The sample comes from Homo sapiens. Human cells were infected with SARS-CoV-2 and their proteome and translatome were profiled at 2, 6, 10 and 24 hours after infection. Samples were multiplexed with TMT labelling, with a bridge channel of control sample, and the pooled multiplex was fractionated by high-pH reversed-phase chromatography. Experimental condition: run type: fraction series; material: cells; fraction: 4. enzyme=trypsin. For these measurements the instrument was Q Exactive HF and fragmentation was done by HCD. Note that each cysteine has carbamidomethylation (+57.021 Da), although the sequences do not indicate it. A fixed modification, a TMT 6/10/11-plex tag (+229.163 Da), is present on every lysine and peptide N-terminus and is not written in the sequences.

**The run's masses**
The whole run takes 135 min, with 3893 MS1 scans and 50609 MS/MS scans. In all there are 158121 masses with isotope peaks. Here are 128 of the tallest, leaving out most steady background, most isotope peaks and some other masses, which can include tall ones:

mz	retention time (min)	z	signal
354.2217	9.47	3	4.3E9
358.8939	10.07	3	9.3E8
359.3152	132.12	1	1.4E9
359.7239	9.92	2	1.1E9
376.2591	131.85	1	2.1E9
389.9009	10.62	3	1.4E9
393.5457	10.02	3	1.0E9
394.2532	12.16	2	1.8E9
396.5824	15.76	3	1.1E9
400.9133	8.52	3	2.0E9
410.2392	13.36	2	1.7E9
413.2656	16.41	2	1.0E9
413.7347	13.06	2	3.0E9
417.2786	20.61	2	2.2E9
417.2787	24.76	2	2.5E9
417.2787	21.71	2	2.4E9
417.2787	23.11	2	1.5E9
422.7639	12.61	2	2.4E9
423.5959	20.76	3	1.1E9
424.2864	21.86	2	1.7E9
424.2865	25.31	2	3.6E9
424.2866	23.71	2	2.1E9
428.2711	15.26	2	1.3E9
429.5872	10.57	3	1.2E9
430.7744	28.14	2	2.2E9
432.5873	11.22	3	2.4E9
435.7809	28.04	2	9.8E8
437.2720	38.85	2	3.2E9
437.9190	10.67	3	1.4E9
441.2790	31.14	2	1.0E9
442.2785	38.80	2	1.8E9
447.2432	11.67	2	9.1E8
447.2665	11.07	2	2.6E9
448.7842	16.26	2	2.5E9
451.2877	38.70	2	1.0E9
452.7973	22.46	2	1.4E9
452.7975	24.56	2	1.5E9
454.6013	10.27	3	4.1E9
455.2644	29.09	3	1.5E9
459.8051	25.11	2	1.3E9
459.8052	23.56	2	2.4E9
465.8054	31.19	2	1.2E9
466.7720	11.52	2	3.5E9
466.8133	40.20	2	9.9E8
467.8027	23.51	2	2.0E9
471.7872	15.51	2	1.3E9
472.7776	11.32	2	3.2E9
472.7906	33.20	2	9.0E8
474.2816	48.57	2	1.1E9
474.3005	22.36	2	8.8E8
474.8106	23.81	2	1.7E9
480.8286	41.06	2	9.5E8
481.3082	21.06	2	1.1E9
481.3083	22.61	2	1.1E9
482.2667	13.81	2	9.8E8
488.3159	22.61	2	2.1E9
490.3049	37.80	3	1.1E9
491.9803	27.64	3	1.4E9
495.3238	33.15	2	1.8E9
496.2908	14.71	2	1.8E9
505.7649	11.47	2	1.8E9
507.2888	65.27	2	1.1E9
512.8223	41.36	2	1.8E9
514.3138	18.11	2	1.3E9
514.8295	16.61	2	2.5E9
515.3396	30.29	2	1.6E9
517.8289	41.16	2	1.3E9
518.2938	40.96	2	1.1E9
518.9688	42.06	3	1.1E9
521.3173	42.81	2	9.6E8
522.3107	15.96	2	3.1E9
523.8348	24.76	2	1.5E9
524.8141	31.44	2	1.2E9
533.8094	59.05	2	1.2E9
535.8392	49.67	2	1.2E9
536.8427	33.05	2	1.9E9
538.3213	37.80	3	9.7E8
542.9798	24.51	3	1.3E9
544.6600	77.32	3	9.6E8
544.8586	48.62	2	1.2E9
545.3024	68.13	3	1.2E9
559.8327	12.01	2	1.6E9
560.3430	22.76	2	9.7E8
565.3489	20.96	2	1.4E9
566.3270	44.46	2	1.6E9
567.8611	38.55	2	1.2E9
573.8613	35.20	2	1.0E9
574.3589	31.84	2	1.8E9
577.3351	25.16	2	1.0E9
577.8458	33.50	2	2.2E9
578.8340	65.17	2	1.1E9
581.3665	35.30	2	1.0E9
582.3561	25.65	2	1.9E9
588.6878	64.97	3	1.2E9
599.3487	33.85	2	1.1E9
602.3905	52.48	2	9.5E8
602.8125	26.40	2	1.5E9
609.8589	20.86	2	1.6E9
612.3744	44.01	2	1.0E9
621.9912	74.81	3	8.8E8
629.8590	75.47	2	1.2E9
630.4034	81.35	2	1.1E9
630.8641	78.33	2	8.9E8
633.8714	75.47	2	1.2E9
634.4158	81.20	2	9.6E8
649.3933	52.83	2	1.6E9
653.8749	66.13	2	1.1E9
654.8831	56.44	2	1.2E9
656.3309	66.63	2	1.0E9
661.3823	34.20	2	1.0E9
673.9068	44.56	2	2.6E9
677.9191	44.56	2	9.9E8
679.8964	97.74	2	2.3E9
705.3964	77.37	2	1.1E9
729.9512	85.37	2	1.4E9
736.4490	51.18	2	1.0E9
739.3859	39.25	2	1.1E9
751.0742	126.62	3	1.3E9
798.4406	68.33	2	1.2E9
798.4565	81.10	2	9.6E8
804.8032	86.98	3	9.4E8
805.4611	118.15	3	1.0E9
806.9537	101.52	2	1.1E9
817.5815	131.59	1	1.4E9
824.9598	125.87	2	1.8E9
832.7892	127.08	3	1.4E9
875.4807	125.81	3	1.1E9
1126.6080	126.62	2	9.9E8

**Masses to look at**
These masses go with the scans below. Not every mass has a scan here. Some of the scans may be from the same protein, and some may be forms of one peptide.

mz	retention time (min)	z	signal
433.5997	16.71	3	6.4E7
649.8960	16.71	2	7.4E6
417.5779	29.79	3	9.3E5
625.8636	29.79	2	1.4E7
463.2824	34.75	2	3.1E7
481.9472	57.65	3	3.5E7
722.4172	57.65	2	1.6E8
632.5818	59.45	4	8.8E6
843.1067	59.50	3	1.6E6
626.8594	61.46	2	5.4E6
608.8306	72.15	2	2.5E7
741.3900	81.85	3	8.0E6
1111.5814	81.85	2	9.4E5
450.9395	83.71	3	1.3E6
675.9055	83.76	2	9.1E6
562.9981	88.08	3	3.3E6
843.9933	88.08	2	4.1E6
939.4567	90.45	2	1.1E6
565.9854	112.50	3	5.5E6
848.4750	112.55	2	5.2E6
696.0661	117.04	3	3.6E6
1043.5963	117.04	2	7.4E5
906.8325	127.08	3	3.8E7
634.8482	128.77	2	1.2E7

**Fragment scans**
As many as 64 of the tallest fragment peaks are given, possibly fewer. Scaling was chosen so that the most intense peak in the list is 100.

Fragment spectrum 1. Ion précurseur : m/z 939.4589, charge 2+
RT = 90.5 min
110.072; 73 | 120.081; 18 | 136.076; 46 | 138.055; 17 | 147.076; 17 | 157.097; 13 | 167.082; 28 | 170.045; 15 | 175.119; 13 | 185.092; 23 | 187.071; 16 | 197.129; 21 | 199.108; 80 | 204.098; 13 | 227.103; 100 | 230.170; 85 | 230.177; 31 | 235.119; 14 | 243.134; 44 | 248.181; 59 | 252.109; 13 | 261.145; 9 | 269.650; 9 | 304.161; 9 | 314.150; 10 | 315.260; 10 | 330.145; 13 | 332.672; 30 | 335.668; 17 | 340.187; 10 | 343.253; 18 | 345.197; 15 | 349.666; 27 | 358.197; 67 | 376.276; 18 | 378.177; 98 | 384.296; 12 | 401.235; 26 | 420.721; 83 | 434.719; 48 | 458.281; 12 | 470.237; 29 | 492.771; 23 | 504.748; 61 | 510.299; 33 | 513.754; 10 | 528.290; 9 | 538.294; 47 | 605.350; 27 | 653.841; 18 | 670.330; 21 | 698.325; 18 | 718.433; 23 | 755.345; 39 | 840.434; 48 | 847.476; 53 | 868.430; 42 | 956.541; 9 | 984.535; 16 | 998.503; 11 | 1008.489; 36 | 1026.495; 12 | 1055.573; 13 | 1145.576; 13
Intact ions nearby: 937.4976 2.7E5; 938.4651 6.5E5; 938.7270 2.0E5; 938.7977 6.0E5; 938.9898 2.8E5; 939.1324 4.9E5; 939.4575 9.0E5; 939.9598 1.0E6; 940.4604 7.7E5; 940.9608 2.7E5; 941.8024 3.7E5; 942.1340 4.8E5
Rank 1: GNHCGIASFPSYPEI (secure)
Ions assigned:
H immonium: 110.072
F immonium: 120.081
Y immonium: 136.076
whole tag: 230.170
y2-H2O: 243.134
y2: 261.145
y3-H2O: 340.187
y3: 358.197
b2: 401.235
b7^2: 470.237
b8-H2O^2: 504.748
a3: 510.299
b8^2: 513.754
b3: 538.294
b11-H2O^2: 670.330
b4: 698.325
b5: 755.345
a6: 840.434
b6: 868.430
a8: 998.503
b8-H2O: 1008.489
b8: 1026.495

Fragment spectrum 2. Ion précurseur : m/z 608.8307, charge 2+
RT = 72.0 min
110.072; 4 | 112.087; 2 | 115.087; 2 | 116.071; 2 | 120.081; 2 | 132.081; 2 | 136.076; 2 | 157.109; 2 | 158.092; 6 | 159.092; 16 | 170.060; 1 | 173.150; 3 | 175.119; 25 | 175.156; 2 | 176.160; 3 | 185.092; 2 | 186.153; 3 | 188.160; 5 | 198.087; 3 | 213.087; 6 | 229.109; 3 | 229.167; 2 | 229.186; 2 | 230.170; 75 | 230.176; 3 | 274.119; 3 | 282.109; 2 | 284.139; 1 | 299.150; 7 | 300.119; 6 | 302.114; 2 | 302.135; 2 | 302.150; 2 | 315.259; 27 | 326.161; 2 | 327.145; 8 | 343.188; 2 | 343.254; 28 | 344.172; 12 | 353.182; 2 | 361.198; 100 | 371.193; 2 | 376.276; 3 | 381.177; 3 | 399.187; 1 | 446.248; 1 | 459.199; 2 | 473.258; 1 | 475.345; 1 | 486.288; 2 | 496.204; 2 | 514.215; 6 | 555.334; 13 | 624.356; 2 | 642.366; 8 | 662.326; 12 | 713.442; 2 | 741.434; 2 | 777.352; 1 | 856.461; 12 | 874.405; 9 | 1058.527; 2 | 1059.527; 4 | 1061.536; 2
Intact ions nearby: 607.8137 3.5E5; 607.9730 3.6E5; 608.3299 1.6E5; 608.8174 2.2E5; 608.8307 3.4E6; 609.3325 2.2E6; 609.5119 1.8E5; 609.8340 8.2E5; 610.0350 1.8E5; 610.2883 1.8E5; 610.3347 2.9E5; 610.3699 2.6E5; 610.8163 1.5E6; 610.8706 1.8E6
Rank 1: LPDSVDWR (secure)
Ions assigned:
R-NH3 immonium: 112.087
y1-H2O: 157.109
y1-NH3: 158.092
W immonium: 159.092
y1: 175.119
internal PD-CO: 185.092
internal PD: 213.087
whole tag: 230.170
internal DW-CO: 274.119
internal PDS-H2O: 282.109
internal PDS: 300.119
internal DW: 302.114
internal DSV: 302.135
a1: 315.259
y2-H2O: 343.188
b1: 343.254
y2-NH3: 344.172
y2: 361.198
internal PDSV: 399.187
y3-NH3: 459.199
internal PDSVD: 514.215
b3: 555.334
b4-H2O: 624.356
b4: 642.366
y5: 662.326
a5: 713.442
b5: 741.434
y6: 777.352
b6: 856.461
y7: 874.405

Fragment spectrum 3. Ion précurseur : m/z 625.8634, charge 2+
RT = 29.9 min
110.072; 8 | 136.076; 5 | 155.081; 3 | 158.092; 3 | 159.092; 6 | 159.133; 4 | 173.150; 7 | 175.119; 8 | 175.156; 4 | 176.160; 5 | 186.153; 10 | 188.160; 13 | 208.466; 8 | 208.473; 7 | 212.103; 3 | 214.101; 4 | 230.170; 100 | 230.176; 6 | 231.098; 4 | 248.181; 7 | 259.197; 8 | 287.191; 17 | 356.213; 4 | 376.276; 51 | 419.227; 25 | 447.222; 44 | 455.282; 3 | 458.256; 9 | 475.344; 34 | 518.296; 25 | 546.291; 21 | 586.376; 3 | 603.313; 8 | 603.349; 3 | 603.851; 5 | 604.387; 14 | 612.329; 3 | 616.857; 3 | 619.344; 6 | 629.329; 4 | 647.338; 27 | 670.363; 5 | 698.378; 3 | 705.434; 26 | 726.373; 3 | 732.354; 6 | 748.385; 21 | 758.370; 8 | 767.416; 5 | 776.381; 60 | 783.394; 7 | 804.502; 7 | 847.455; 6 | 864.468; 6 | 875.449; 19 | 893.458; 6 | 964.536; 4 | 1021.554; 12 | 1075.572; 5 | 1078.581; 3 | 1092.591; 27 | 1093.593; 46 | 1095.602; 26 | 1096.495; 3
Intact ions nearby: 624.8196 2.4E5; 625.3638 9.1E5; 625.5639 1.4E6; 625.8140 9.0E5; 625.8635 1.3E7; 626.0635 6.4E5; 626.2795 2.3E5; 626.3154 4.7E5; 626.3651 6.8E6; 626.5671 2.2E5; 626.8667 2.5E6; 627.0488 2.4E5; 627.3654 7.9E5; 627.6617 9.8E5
Rank 1: GCVTEVK (secure)
Ions assigned:
whole tag: 230.170
internal TE: 231.098
a1: 259.197
b1: 287.191
y1: 376.276
a2: 419.227
b2: 447.222
y2: 475.344
a3: 518.296
b3: 546.291
y3-H2O: 586.376
y3: 604.387
p-H2O^2: 616.857
a4: 619.344
b4-H2O: 629.329
b4: 647.338
y4: 705.434
a5: 748.385
b5-H2O: 758.370
b5: 776.381
y5: 804.502
a6: 847.455
b6: 875.449
y6: 964.536

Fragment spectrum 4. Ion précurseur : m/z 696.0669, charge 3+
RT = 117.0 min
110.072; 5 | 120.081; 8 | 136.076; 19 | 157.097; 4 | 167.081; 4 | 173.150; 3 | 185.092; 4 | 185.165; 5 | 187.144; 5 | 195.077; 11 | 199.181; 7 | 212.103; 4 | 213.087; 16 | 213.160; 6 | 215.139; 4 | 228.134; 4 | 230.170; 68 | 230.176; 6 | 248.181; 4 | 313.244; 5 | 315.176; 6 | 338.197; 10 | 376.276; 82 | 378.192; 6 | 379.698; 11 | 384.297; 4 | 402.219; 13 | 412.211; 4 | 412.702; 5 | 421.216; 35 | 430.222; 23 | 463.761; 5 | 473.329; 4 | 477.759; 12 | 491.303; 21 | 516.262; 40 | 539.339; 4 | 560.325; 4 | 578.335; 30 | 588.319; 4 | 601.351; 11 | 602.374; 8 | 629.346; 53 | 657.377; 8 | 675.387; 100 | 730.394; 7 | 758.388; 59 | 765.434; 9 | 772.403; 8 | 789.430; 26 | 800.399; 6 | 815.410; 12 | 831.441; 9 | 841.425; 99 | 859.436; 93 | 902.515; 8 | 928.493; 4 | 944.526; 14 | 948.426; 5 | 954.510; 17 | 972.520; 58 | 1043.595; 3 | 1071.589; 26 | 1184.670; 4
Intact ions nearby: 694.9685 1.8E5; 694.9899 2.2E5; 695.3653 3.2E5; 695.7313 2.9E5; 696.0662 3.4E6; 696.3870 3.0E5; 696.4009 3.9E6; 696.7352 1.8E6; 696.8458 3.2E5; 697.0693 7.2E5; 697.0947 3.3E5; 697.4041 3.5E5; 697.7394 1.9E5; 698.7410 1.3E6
Rank 1: GDNLETLVLLNPSDK (secure)
Ions assigned:
internal PS-CO: 157.097
internal PS-H2O: 167.081
internal PS: 185.092
internal LV-CO: 185.165
internal TL-CO: 187.144
internal NP: 212.103
internal LV: 213.160
internal TL: 215.139
internal NL: 228.134
whole tag: 230.170
y4^2: 338.197
y1: 376.276
b2: 402.219
y2: 491.303
b3: 516.262
y3-H2O: 560.325
y3: 578.335
a4: 601.351
b4: 629.346
y4-H2O: 657.377
y4: 675.387
a5: 730.394
b5: 758.388
y5-NH3: 772.403
y5: 789.430
a6: 831.441
b6-H2O: 841.425
b6: 859.436
y6: 902.515
a7: 944.526
b7-H2O: 954.510
b7: 972.520
p^2: 1043.595
b8: 1071.589
b9: 1184.670

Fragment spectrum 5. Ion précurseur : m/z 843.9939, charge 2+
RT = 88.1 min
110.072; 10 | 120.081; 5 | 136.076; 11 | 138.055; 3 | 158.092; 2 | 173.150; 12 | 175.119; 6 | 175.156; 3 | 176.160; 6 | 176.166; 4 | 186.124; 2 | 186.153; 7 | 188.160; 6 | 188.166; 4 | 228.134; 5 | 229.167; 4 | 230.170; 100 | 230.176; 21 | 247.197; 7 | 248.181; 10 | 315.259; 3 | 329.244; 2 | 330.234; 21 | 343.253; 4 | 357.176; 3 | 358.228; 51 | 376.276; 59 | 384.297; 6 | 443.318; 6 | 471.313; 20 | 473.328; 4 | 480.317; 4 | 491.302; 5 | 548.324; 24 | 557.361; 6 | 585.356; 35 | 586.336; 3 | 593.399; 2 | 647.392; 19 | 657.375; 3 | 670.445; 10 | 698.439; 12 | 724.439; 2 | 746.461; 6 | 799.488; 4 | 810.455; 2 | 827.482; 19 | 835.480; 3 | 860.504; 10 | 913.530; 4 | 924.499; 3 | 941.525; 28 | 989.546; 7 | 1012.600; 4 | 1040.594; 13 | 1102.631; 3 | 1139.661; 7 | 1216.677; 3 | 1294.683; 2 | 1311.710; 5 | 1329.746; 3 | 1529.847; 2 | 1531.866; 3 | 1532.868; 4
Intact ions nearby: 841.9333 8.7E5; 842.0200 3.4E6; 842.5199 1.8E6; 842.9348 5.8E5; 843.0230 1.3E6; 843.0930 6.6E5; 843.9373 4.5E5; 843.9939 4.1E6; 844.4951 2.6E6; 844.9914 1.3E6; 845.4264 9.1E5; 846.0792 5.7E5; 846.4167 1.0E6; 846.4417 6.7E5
Rank 1: QLNLENVVGDK (secure)
Ions assigned:
internal LN: 228.134
whole tag: 230.170
a1: 330.234
internal NLE: 357.176
b1: 358.228
y1: 376.276
a2: 443.318
b2: 471.313
y2: 491.302
y3: 548.324
a3: 557.361
b3: 585.356
y4: 647.392
a4: 670.445
b4: 698.439
y5: 746.461
a5: 799.488
b5-NH3: 810.455
b5: 827.482
p-NH3^2: 835.480
y6: 860.504
a6: 913.530
b6-NH3: 924.499
b6: 941.525
y7: 989.546
a7: 1012.600
b7: 1040.594
y8: 1102.631
b8: 1139.661
y9: 1216.677
b10-NH3: 1294.683
b10: 1311.710
y10: 1329.746

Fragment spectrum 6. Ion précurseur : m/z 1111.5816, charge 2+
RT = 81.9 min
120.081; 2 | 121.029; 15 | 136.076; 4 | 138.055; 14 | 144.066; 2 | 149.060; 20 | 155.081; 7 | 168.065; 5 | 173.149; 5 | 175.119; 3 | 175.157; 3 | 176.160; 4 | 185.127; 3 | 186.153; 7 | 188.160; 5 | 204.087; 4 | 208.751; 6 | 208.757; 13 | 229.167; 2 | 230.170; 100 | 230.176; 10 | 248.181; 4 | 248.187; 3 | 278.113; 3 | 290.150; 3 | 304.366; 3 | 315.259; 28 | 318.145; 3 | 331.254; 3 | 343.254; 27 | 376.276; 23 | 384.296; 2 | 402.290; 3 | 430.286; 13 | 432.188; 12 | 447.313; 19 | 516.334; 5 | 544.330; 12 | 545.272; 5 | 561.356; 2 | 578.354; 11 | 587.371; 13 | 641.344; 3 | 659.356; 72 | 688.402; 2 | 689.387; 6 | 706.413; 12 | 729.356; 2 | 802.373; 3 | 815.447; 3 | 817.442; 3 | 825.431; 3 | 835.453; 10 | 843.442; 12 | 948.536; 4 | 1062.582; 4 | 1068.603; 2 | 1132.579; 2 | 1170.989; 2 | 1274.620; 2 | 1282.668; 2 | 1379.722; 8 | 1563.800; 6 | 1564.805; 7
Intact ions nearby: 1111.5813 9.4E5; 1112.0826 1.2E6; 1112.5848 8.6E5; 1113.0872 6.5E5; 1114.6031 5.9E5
Rank 1: ISNDPSPGYNIEQMAK (secure)
Ions assigned:
Y immonium: 136.076
internal PG: 155.081
whole tag: 230.170
internal YN: 278.113
a1: 315.259
internal PGY: 318.145
b1: 343.254
y1: 376.276
a2: 402.290
b2: 430.286
internal PGYN: 432.188
y2: 447.313
a3: 516.334
b3: 544.330
internal PGYNI: 545.272
y3: 578.354
b4-H2O: 641.344
b4: 659.356
y4-H2O: 688.402
y4-NH3: 689.387
y4: 706.413
a6: 815.447
y5-H2O: 817.442
b6-H2O: 825.431
y5: 835.453
b6: 843.442
y6: 948.536
y7: 1062.582
b10: 1274.620
y9: 1282.668
y10: 1379.722
y12: 1563.800
y12 M+1: 1564.805

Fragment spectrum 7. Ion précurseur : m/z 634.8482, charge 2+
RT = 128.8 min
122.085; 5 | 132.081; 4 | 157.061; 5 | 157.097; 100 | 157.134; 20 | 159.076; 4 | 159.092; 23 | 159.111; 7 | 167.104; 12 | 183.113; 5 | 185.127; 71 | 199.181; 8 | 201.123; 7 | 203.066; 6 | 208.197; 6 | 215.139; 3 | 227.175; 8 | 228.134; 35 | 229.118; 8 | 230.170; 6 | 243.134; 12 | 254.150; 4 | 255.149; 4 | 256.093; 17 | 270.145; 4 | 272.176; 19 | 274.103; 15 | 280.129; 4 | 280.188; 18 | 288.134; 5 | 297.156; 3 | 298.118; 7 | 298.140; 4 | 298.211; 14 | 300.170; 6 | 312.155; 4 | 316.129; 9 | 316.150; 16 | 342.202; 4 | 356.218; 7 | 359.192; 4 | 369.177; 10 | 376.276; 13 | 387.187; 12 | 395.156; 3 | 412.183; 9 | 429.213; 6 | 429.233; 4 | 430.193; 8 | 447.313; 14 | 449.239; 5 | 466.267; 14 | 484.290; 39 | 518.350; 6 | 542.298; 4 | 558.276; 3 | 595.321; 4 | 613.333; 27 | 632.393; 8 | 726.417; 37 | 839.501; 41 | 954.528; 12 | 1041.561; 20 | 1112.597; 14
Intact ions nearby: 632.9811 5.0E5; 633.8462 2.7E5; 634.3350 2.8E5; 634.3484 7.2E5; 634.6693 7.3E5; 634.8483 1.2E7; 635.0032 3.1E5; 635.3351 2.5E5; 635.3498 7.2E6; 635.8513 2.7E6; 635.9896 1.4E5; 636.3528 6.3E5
Rank 1: no peptide assigned

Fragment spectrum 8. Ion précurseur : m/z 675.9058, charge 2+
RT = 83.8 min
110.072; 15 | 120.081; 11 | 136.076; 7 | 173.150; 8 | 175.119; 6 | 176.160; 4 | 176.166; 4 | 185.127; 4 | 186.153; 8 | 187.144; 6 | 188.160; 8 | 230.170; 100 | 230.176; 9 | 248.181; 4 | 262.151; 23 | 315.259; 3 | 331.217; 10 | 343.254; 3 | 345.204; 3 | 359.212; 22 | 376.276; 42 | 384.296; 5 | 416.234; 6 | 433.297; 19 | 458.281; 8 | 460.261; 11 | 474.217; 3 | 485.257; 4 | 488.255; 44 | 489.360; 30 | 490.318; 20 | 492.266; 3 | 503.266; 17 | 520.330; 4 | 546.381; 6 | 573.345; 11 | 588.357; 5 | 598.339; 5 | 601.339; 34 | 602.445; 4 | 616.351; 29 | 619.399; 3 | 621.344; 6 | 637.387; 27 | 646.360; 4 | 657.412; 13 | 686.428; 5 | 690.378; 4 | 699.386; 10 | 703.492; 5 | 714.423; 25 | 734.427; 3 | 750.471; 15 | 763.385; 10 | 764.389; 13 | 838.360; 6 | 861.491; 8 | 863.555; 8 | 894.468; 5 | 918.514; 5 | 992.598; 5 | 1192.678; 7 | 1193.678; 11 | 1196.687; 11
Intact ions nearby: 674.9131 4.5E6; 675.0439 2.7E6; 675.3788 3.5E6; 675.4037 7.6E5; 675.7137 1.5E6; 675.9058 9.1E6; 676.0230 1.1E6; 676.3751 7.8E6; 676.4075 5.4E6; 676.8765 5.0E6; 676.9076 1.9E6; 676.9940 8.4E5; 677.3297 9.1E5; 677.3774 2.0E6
Rank 1: EELLFGGK (secure)
Ions assigned:
F immonium: 120.081
whole tag: 230.170
a1: 331.217
b1: 359.212
y1: 376.276
y2: 433.297
a2: 460.261
b2: 488.255
y3: 490.318
a3: 573.345
b3: 601.339
y4: 637.387
a4: 686.428
b4: 714.423
y5: 750.471
b5: 861.491
y6: 863.555
b6: 918.514
y7: 992.598
Another precursor seems to contribute: DASLM(+15.99)VTNDGATILK/3 at m/z 675.04, with b2 416.234, y2 489.360, b3 503.266, y3 602.445, b4 616.351, y4 703.492, b5 763.385

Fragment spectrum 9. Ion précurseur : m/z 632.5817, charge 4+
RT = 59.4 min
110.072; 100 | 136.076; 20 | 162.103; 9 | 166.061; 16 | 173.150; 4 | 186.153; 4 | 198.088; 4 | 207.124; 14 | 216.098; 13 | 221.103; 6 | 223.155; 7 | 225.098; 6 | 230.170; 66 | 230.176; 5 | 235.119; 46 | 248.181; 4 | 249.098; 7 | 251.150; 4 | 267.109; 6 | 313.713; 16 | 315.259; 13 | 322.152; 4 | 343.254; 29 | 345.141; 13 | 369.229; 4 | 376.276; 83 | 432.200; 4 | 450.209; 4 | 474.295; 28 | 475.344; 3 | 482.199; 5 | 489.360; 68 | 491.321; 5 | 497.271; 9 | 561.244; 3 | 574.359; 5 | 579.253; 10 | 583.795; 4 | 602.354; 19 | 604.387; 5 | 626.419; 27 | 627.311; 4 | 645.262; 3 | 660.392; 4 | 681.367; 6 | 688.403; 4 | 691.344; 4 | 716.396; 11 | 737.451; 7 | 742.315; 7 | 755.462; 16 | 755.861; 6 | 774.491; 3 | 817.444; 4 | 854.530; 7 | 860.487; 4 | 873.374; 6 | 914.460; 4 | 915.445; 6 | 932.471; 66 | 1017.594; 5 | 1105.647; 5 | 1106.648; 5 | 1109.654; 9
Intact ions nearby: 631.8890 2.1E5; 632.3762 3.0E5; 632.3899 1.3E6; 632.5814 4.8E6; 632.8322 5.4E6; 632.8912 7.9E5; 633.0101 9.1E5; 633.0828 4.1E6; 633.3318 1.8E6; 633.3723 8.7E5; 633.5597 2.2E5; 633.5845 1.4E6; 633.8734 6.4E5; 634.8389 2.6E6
Rank 1: IMQNTDPHSQEYVEHLK (secure)
Ions assigned:
H immonium: 110.072
Y immonium: 136.076
internal NT-H2O: 198.088
internal PH-CO: 207.124
internal NT: 216.098
internal HL-CO: 223.155
internal HS: 225.098
whole tag: 230.170
internal PH: 235.119
internal EH-H2O: 249.098
internal HL: 251.150
internal EH: 267.109
y3^2: 313.713
a1: 315.259
internal PHS: 322.152
b1: 343.254
internal SQE: 345.141
y4-H2O^2: 369.229
y1: 376.276
internal PHSQ: 450.209
b2: 474.295
internal HSQE: 482.199
y2: 489.360
a3: 574.359
internal PHSQE: 579.253
b8^2: 583.795
b3: 602.354
y3: 626.419
b9^2: 627.311
y9^2: 681.367
a4: 688.403
b10^2: 691.344
b4: 716.396
y4-H2O: 737.451
internal PHSQEY: 742.315
y4: 755.462
b11^2: 755.861
b5: 817.444
y5: 854.530
b6-H2O: 914.460
b6-NH3: 915.445
b6: 932.471
y6: 1017.594

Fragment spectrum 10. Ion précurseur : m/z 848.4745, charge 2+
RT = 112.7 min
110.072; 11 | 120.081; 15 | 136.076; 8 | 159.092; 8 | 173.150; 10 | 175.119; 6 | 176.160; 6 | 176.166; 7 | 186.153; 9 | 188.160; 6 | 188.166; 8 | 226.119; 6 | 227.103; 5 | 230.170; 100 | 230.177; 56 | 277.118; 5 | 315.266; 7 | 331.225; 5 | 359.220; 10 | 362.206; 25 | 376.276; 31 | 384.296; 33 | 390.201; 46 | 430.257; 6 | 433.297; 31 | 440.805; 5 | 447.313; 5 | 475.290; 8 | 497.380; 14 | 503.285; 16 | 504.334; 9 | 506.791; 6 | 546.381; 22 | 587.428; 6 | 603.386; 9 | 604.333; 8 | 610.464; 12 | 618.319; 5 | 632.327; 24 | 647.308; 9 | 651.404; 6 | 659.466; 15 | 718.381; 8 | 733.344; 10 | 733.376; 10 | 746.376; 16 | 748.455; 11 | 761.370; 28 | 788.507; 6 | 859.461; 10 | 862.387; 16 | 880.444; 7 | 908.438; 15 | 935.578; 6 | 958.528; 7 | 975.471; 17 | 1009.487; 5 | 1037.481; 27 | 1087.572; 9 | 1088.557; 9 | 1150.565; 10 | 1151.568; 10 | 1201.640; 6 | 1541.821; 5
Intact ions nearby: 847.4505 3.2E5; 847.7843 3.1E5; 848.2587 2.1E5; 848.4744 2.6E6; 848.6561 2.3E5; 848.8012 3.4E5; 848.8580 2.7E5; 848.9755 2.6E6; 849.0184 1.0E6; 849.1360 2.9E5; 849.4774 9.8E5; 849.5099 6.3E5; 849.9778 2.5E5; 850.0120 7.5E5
Rank 1: CLEEFELLGK (secure)
Ions assigned:
F immonium: 120.081
whole tag: 230.170
a1: 362.206
y1: 376.276
b1: 390.201
y2: 433.297
a2: 475.290
b2: 503.285
y3: 546.381
a3: 604.333
b3: 632.327
y4: 659.466
a4: 733.376
b4: 761.370
y5: 788.507
a5: 880.444
b5: 908.438
y6: 935.578
a6: 1009.487
b6: 1037.481
b7: 1150.565
b7 M+1: 1151.568

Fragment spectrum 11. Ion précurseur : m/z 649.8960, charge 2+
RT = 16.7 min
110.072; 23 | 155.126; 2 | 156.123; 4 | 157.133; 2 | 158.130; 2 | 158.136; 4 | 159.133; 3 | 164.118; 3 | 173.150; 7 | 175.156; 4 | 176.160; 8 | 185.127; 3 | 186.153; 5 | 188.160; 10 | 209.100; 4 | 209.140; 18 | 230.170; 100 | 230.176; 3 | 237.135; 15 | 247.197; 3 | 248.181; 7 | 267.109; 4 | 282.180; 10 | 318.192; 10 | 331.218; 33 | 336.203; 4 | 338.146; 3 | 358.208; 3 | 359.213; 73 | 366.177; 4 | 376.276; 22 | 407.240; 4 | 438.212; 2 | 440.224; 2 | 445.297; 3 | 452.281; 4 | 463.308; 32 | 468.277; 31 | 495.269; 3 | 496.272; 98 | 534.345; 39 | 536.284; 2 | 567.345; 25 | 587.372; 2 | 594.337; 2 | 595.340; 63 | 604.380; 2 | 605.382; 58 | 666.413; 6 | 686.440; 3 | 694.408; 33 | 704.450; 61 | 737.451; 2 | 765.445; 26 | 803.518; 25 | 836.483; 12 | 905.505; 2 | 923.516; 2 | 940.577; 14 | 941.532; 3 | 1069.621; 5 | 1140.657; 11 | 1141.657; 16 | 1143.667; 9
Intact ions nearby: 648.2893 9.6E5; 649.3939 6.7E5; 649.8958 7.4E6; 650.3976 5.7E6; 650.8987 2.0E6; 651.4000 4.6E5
Rank 1: EHVVAASK (secure)
Ions assigned:
H immonium: 110.072
internal HV-CO: 209.140
whole tag: 230.170
internal HV: 237.135
a1: 331.218
internal HVV: 336.203
b1: 359.213
y1: 376.276
internal HVVA: 407.240
y2-H2O: 445.297
y2: 463.308
a2: 468.277
b2: 496.272
y3: 534.345
a3: 567.345
y4-H2O: 587.372
b3: 595.340
y4: 605.382
a4: 666.413
y5-H2O: 686.440
b4: 694.408
y5: 704.450
a5: 737.451
b5: 765.445
y6: 803.518
b6: 836.483
b7-H2O: 905.505
b7: 923.516
y7: 940.577

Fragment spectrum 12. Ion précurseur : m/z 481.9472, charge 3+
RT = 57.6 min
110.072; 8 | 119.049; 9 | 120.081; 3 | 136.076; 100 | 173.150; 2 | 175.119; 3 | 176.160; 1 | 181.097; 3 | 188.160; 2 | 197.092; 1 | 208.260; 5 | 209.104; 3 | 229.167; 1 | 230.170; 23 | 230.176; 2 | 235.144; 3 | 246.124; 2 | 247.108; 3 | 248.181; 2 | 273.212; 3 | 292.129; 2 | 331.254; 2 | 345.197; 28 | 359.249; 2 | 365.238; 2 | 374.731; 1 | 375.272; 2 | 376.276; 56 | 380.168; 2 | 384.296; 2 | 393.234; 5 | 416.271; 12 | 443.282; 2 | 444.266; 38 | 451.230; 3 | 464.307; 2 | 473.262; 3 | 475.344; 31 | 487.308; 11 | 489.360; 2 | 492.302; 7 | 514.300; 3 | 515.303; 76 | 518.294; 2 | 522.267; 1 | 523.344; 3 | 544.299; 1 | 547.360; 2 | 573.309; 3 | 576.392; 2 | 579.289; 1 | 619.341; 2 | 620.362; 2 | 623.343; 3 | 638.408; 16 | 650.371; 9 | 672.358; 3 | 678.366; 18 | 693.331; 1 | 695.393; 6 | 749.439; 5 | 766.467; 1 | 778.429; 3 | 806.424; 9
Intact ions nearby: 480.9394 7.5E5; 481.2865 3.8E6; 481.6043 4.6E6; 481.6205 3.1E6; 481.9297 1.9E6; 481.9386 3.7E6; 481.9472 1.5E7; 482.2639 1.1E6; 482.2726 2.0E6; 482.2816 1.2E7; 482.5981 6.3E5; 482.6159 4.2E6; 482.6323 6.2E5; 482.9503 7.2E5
Rank 1: DVAYQYVK (secure)
Ions assigned:
Y immonium: 136.076
whole tag: 230.170
internal YQ: 292.129
b1: 345.197
y1-NH3: 359.249
y1: 376.276
a2: 416.271
b2: 444.266
y2: 475.344
a3: 487.308
b3: 515.303
y3: 638.408
a4: 650.371
b4: 678.366
y4-NH3: 749.439
y4: 766.467
a5: 778.429
b5: 806.424

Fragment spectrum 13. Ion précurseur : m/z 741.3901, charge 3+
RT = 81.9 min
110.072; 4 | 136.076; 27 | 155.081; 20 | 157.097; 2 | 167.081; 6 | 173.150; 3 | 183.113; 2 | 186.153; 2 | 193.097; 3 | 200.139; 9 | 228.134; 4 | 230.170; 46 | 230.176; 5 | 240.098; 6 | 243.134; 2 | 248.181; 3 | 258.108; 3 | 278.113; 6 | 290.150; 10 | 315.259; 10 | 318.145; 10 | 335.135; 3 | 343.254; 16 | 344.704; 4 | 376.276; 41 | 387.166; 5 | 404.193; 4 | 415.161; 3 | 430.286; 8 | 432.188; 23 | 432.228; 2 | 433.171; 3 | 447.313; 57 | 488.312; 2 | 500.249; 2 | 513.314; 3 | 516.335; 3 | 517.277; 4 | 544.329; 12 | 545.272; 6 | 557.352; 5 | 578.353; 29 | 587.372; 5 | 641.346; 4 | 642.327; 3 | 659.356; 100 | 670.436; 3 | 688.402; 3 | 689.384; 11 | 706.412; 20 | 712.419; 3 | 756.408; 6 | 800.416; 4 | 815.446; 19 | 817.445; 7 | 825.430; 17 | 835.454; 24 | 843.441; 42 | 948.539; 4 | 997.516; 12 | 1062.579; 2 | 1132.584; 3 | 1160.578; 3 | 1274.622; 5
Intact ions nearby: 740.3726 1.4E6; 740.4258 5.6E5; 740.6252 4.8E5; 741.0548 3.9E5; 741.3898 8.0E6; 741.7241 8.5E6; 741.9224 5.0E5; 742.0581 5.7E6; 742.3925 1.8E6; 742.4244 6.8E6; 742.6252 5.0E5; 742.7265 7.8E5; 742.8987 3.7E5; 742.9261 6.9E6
The same neutral mass as scan 6, in a different charge state and at about the same time. Shared peaks include that scan's b10, y1, y2, y3, y4, y5, y6 and y7.
Rank 1: ISNDPSPGYNIEQMAK (secure)
Ions assigned:
Y immonium: 136.076
internal PG: 155.081
internal NI-CO: 200.139
internal NI: 228.134
whole tag: 230.170
internal EQ-H2O: 240.098
internal IE: 243.134
internal EQ: 258.108
internal YN: 278.113
a1: 315.259
internal PGY: 318.145
internal GYN: 335.135
b1: 343.254
y1: 376.276
b2: 430.286
internal PGYN: 432.188
y2: 447.313
a3: 516.335
b3: 544.329
internal PGYNI: 545.272
y3: 578.353
b4-H2O: 641.346
b4-NH3: 642.327
b4: 659.356
y4-H2O: 688.402
y4-NH3: 689.384
y4: 706.412
b5: 756.408
a6: 815.446
y5-H2O: 817.445
b6-H2O: 825.430
y5: 835.454
b6: 843.441
y6: 948.539
b8: 997.516
y7: 1062.579
a9: 1132.584
b9: 1160.578
b10: 1274.622

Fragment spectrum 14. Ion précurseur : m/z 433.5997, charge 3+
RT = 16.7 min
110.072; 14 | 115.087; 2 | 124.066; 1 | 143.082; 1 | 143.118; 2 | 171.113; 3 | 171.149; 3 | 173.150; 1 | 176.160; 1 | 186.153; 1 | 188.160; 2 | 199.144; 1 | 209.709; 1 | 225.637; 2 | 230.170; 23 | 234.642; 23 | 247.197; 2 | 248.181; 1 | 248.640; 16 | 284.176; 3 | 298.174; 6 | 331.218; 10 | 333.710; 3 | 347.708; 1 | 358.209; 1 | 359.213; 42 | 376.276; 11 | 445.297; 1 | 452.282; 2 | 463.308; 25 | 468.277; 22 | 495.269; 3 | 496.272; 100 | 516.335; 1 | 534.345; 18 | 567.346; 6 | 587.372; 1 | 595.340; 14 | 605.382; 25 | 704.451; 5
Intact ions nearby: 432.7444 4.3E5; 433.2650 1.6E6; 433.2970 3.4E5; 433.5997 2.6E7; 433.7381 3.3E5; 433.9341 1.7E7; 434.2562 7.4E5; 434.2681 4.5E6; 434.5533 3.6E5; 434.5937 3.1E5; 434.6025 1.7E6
Same neutral mass as scan 11, at another charge and at about the same time. Shared peaks include that scan's b1, b2, b3, y1, y2, y3, y4 and y5.
Rank 1: EHVVAASK (secure)
Ions assigned:
H immonium: 110.072
internal AA-CO: 115.087
internal AA: 143.082
internal VA-CO: 143.118
internal VA: 171.113
internal VV-CO: 171.149
internal VV: 199.144
whole tag: 230.170
b2^2: 248.640
b3^2: 298.174
a1: 331.218
b4^2: 347.708
b1: 359.213
y1: 376.276
y2-H2O: 445.297
y2: 463.308
a2: 468.277
b2: 496.272
y3-H2O: 516.335
y3: 534.345
a3: 567.346
y4-H2O: 587.372
b3: 595.340
y4: 605.382
y5: 704.451

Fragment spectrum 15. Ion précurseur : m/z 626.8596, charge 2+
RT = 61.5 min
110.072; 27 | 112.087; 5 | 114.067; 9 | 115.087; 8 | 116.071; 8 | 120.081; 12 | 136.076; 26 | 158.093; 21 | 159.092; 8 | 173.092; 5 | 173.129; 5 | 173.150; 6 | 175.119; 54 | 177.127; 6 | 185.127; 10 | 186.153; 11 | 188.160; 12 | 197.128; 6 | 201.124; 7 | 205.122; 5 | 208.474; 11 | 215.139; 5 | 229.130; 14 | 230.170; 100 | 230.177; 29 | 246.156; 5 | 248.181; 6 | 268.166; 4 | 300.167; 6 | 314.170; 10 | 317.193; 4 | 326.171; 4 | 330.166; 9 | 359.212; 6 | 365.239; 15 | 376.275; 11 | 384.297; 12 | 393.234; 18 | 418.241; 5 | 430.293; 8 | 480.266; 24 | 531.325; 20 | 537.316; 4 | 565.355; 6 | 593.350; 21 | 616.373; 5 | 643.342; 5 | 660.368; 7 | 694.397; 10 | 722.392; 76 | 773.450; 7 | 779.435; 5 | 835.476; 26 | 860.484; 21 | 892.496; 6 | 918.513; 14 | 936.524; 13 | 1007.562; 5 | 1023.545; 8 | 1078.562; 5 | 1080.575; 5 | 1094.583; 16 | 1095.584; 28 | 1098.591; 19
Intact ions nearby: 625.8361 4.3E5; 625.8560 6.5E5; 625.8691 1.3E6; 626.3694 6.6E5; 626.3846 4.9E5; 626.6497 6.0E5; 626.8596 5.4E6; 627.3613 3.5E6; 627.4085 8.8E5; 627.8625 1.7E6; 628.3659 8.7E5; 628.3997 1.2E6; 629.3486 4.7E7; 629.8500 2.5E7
Rank 1: YSLELTAAR (secure)
Ions assigned:
R-NH3 immonium: 112.087
Y immonium: 136.076
y1-NH3: 158.093
internal TA: 173.092
internal SL-CO: 173.129
y1: 175.119
internal LT-H2O: 197.128
internal SL: 201.124
internal LT: 215.139
y2-NH3: 229.130
whole tag: 230.170
y2: 246.156
y3-NH3: 300.167
y3: 317.193
internal SLE: 330.166
a1: 365.239
b1: 393.234
y4: 418.241
b2: 480.266
y5: 531.325
a3: 565.355
b3: 593.350
y6-NH3: 643.342
y6: 660.368
a4: 694.397
b4: 722.392
y7: 773.450
b5: 835.476
y8: 860.484
b6-H2O: 918.513
b6: 936.524
b7: 1007.562

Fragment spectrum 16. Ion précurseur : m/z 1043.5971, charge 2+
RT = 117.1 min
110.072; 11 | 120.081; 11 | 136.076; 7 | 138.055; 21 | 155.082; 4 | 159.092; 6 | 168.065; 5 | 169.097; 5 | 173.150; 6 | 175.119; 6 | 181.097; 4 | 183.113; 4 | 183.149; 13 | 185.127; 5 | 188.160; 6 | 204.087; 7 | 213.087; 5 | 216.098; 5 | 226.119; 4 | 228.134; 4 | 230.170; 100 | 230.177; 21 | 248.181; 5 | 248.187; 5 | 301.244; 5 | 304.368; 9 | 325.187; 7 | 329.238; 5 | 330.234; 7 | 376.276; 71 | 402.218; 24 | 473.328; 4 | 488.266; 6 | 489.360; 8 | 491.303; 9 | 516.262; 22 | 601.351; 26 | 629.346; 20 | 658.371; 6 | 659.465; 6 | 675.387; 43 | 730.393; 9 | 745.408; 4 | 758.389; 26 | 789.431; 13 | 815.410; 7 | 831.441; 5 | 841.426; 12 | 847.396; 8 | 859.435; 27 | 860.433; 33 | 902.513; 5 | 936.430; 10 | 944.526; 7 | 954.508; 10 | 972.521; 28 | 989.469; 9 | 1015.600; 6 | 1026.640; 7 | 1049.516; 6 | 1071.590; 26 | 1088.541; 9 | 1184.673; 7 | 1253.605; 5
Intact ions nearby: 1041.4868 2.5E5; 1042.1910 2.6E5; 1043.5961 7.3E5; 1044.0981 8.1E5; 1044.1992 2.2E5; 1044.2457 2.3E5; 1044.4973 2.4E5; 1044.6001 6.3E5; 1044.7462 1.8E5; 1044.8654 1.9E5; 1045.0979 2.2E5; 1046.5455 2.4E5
The same neutral mass as scan 4, in a different charge state and at about the same time. Recurring here: that scan's b7, b8, b9, y1, y2, y4, y5 and y6.
Rank 1: GDNLETLVLLNPSDK (secure)
Ions assigned:
internal NL: 228.134
whole tag: 230.170
internal LNP: 325.187
y1: 376.276
b2: 402.218
a3: 488.266
y2: 491.303
b3: 516.262
a4: 601.351
b4: 629.346
y4: 675.387
a5: 730.393
b5: 758.389
y5: 789.431
a6: 831.441
b6-H2O: 841.426
b6: 859.435
y6: 902.513
a7: 944.526
b7-H2O: 954.508
b7: 972.521
y7: 1015.600
b8: 1071.590
b9: 1184.673

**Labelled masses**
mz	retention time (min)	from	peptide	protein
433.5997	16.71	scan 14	EHVVAASK	EIF3CL (or a close relative)
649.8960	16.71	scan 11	EHVVAASK	EIF3CL (or a close relative)
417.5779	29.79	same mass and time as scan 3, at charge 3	GCVTEVK	CTSS
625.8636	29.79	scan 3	GCVTEVK	CTSS
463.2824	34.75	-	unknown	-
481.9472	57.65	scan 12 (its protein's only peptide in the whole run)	DVAYQYVK	SSBP1 (rests on one peptide)
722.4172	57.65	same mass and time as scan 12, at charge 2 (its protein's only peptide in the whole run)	DVAYQYVK	SSBP1 (rests on one peptide)
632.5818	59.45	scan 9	IMQNTDPHSQEYVEHLK	EIF3CL (or a close relative)
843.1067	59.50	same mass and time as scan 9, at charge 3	IMQNTDPHSQEYVEHLK	EIF3CL (or a close relative)
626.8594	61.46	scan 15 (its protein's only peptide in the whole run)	YSLELTAAR	SPATA20 (rests on one peptide)
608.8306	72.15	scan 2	LPDSVDWR	CTSS
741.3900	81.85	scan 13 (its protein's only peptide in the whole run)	ISNDPSPGYNIEQMAK	OSGEP (rests on one peptide)
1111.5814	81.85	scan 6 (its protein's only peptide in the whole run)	ISNDPSPGYNIEQMAK	OSGEP (rests on one peptide)
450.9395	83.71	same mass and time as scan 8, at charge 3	EELLFGGK	HK2
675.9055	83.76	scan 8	EELLFGGK	HK2
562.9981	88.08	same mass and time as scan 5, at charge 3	QLNLENVVGDK	ORC4
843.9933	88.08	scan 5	QLNLENVVGDK	ORC4
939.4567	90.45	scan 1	GNHCGIASFPSYPEI	CTSS
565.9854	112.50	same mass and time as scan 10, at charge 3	CLEEFELLGK	EIF3CL (or a close relative)
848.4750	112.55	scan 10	CLEEFELLGK	EIF3CL (or a close relative)
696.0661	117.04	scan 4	GDNLETLVLLNPSDK	MAP1S
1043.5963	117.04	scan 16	GDNLETLVLLNPSDK	MAP1S
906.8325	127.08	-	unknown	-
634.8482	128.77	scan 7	unknown	-

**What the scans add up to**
- Scans 1, 2 and 3: 3 peptides of Cathepsin S (CTSS, P25774). These scans cover residues 115-122, 125-131 and 317-331 of its 331 residues.
- Scans 9, 10, 11 and 14: 3 peptides of Eukaryotic translation initiation factor 3 subunit C-like protein (EIF3CL, B5ME19). These scans cover residues 79-88, 459-475 and 736-743 of its 914 residues. Each could also come from a close relative.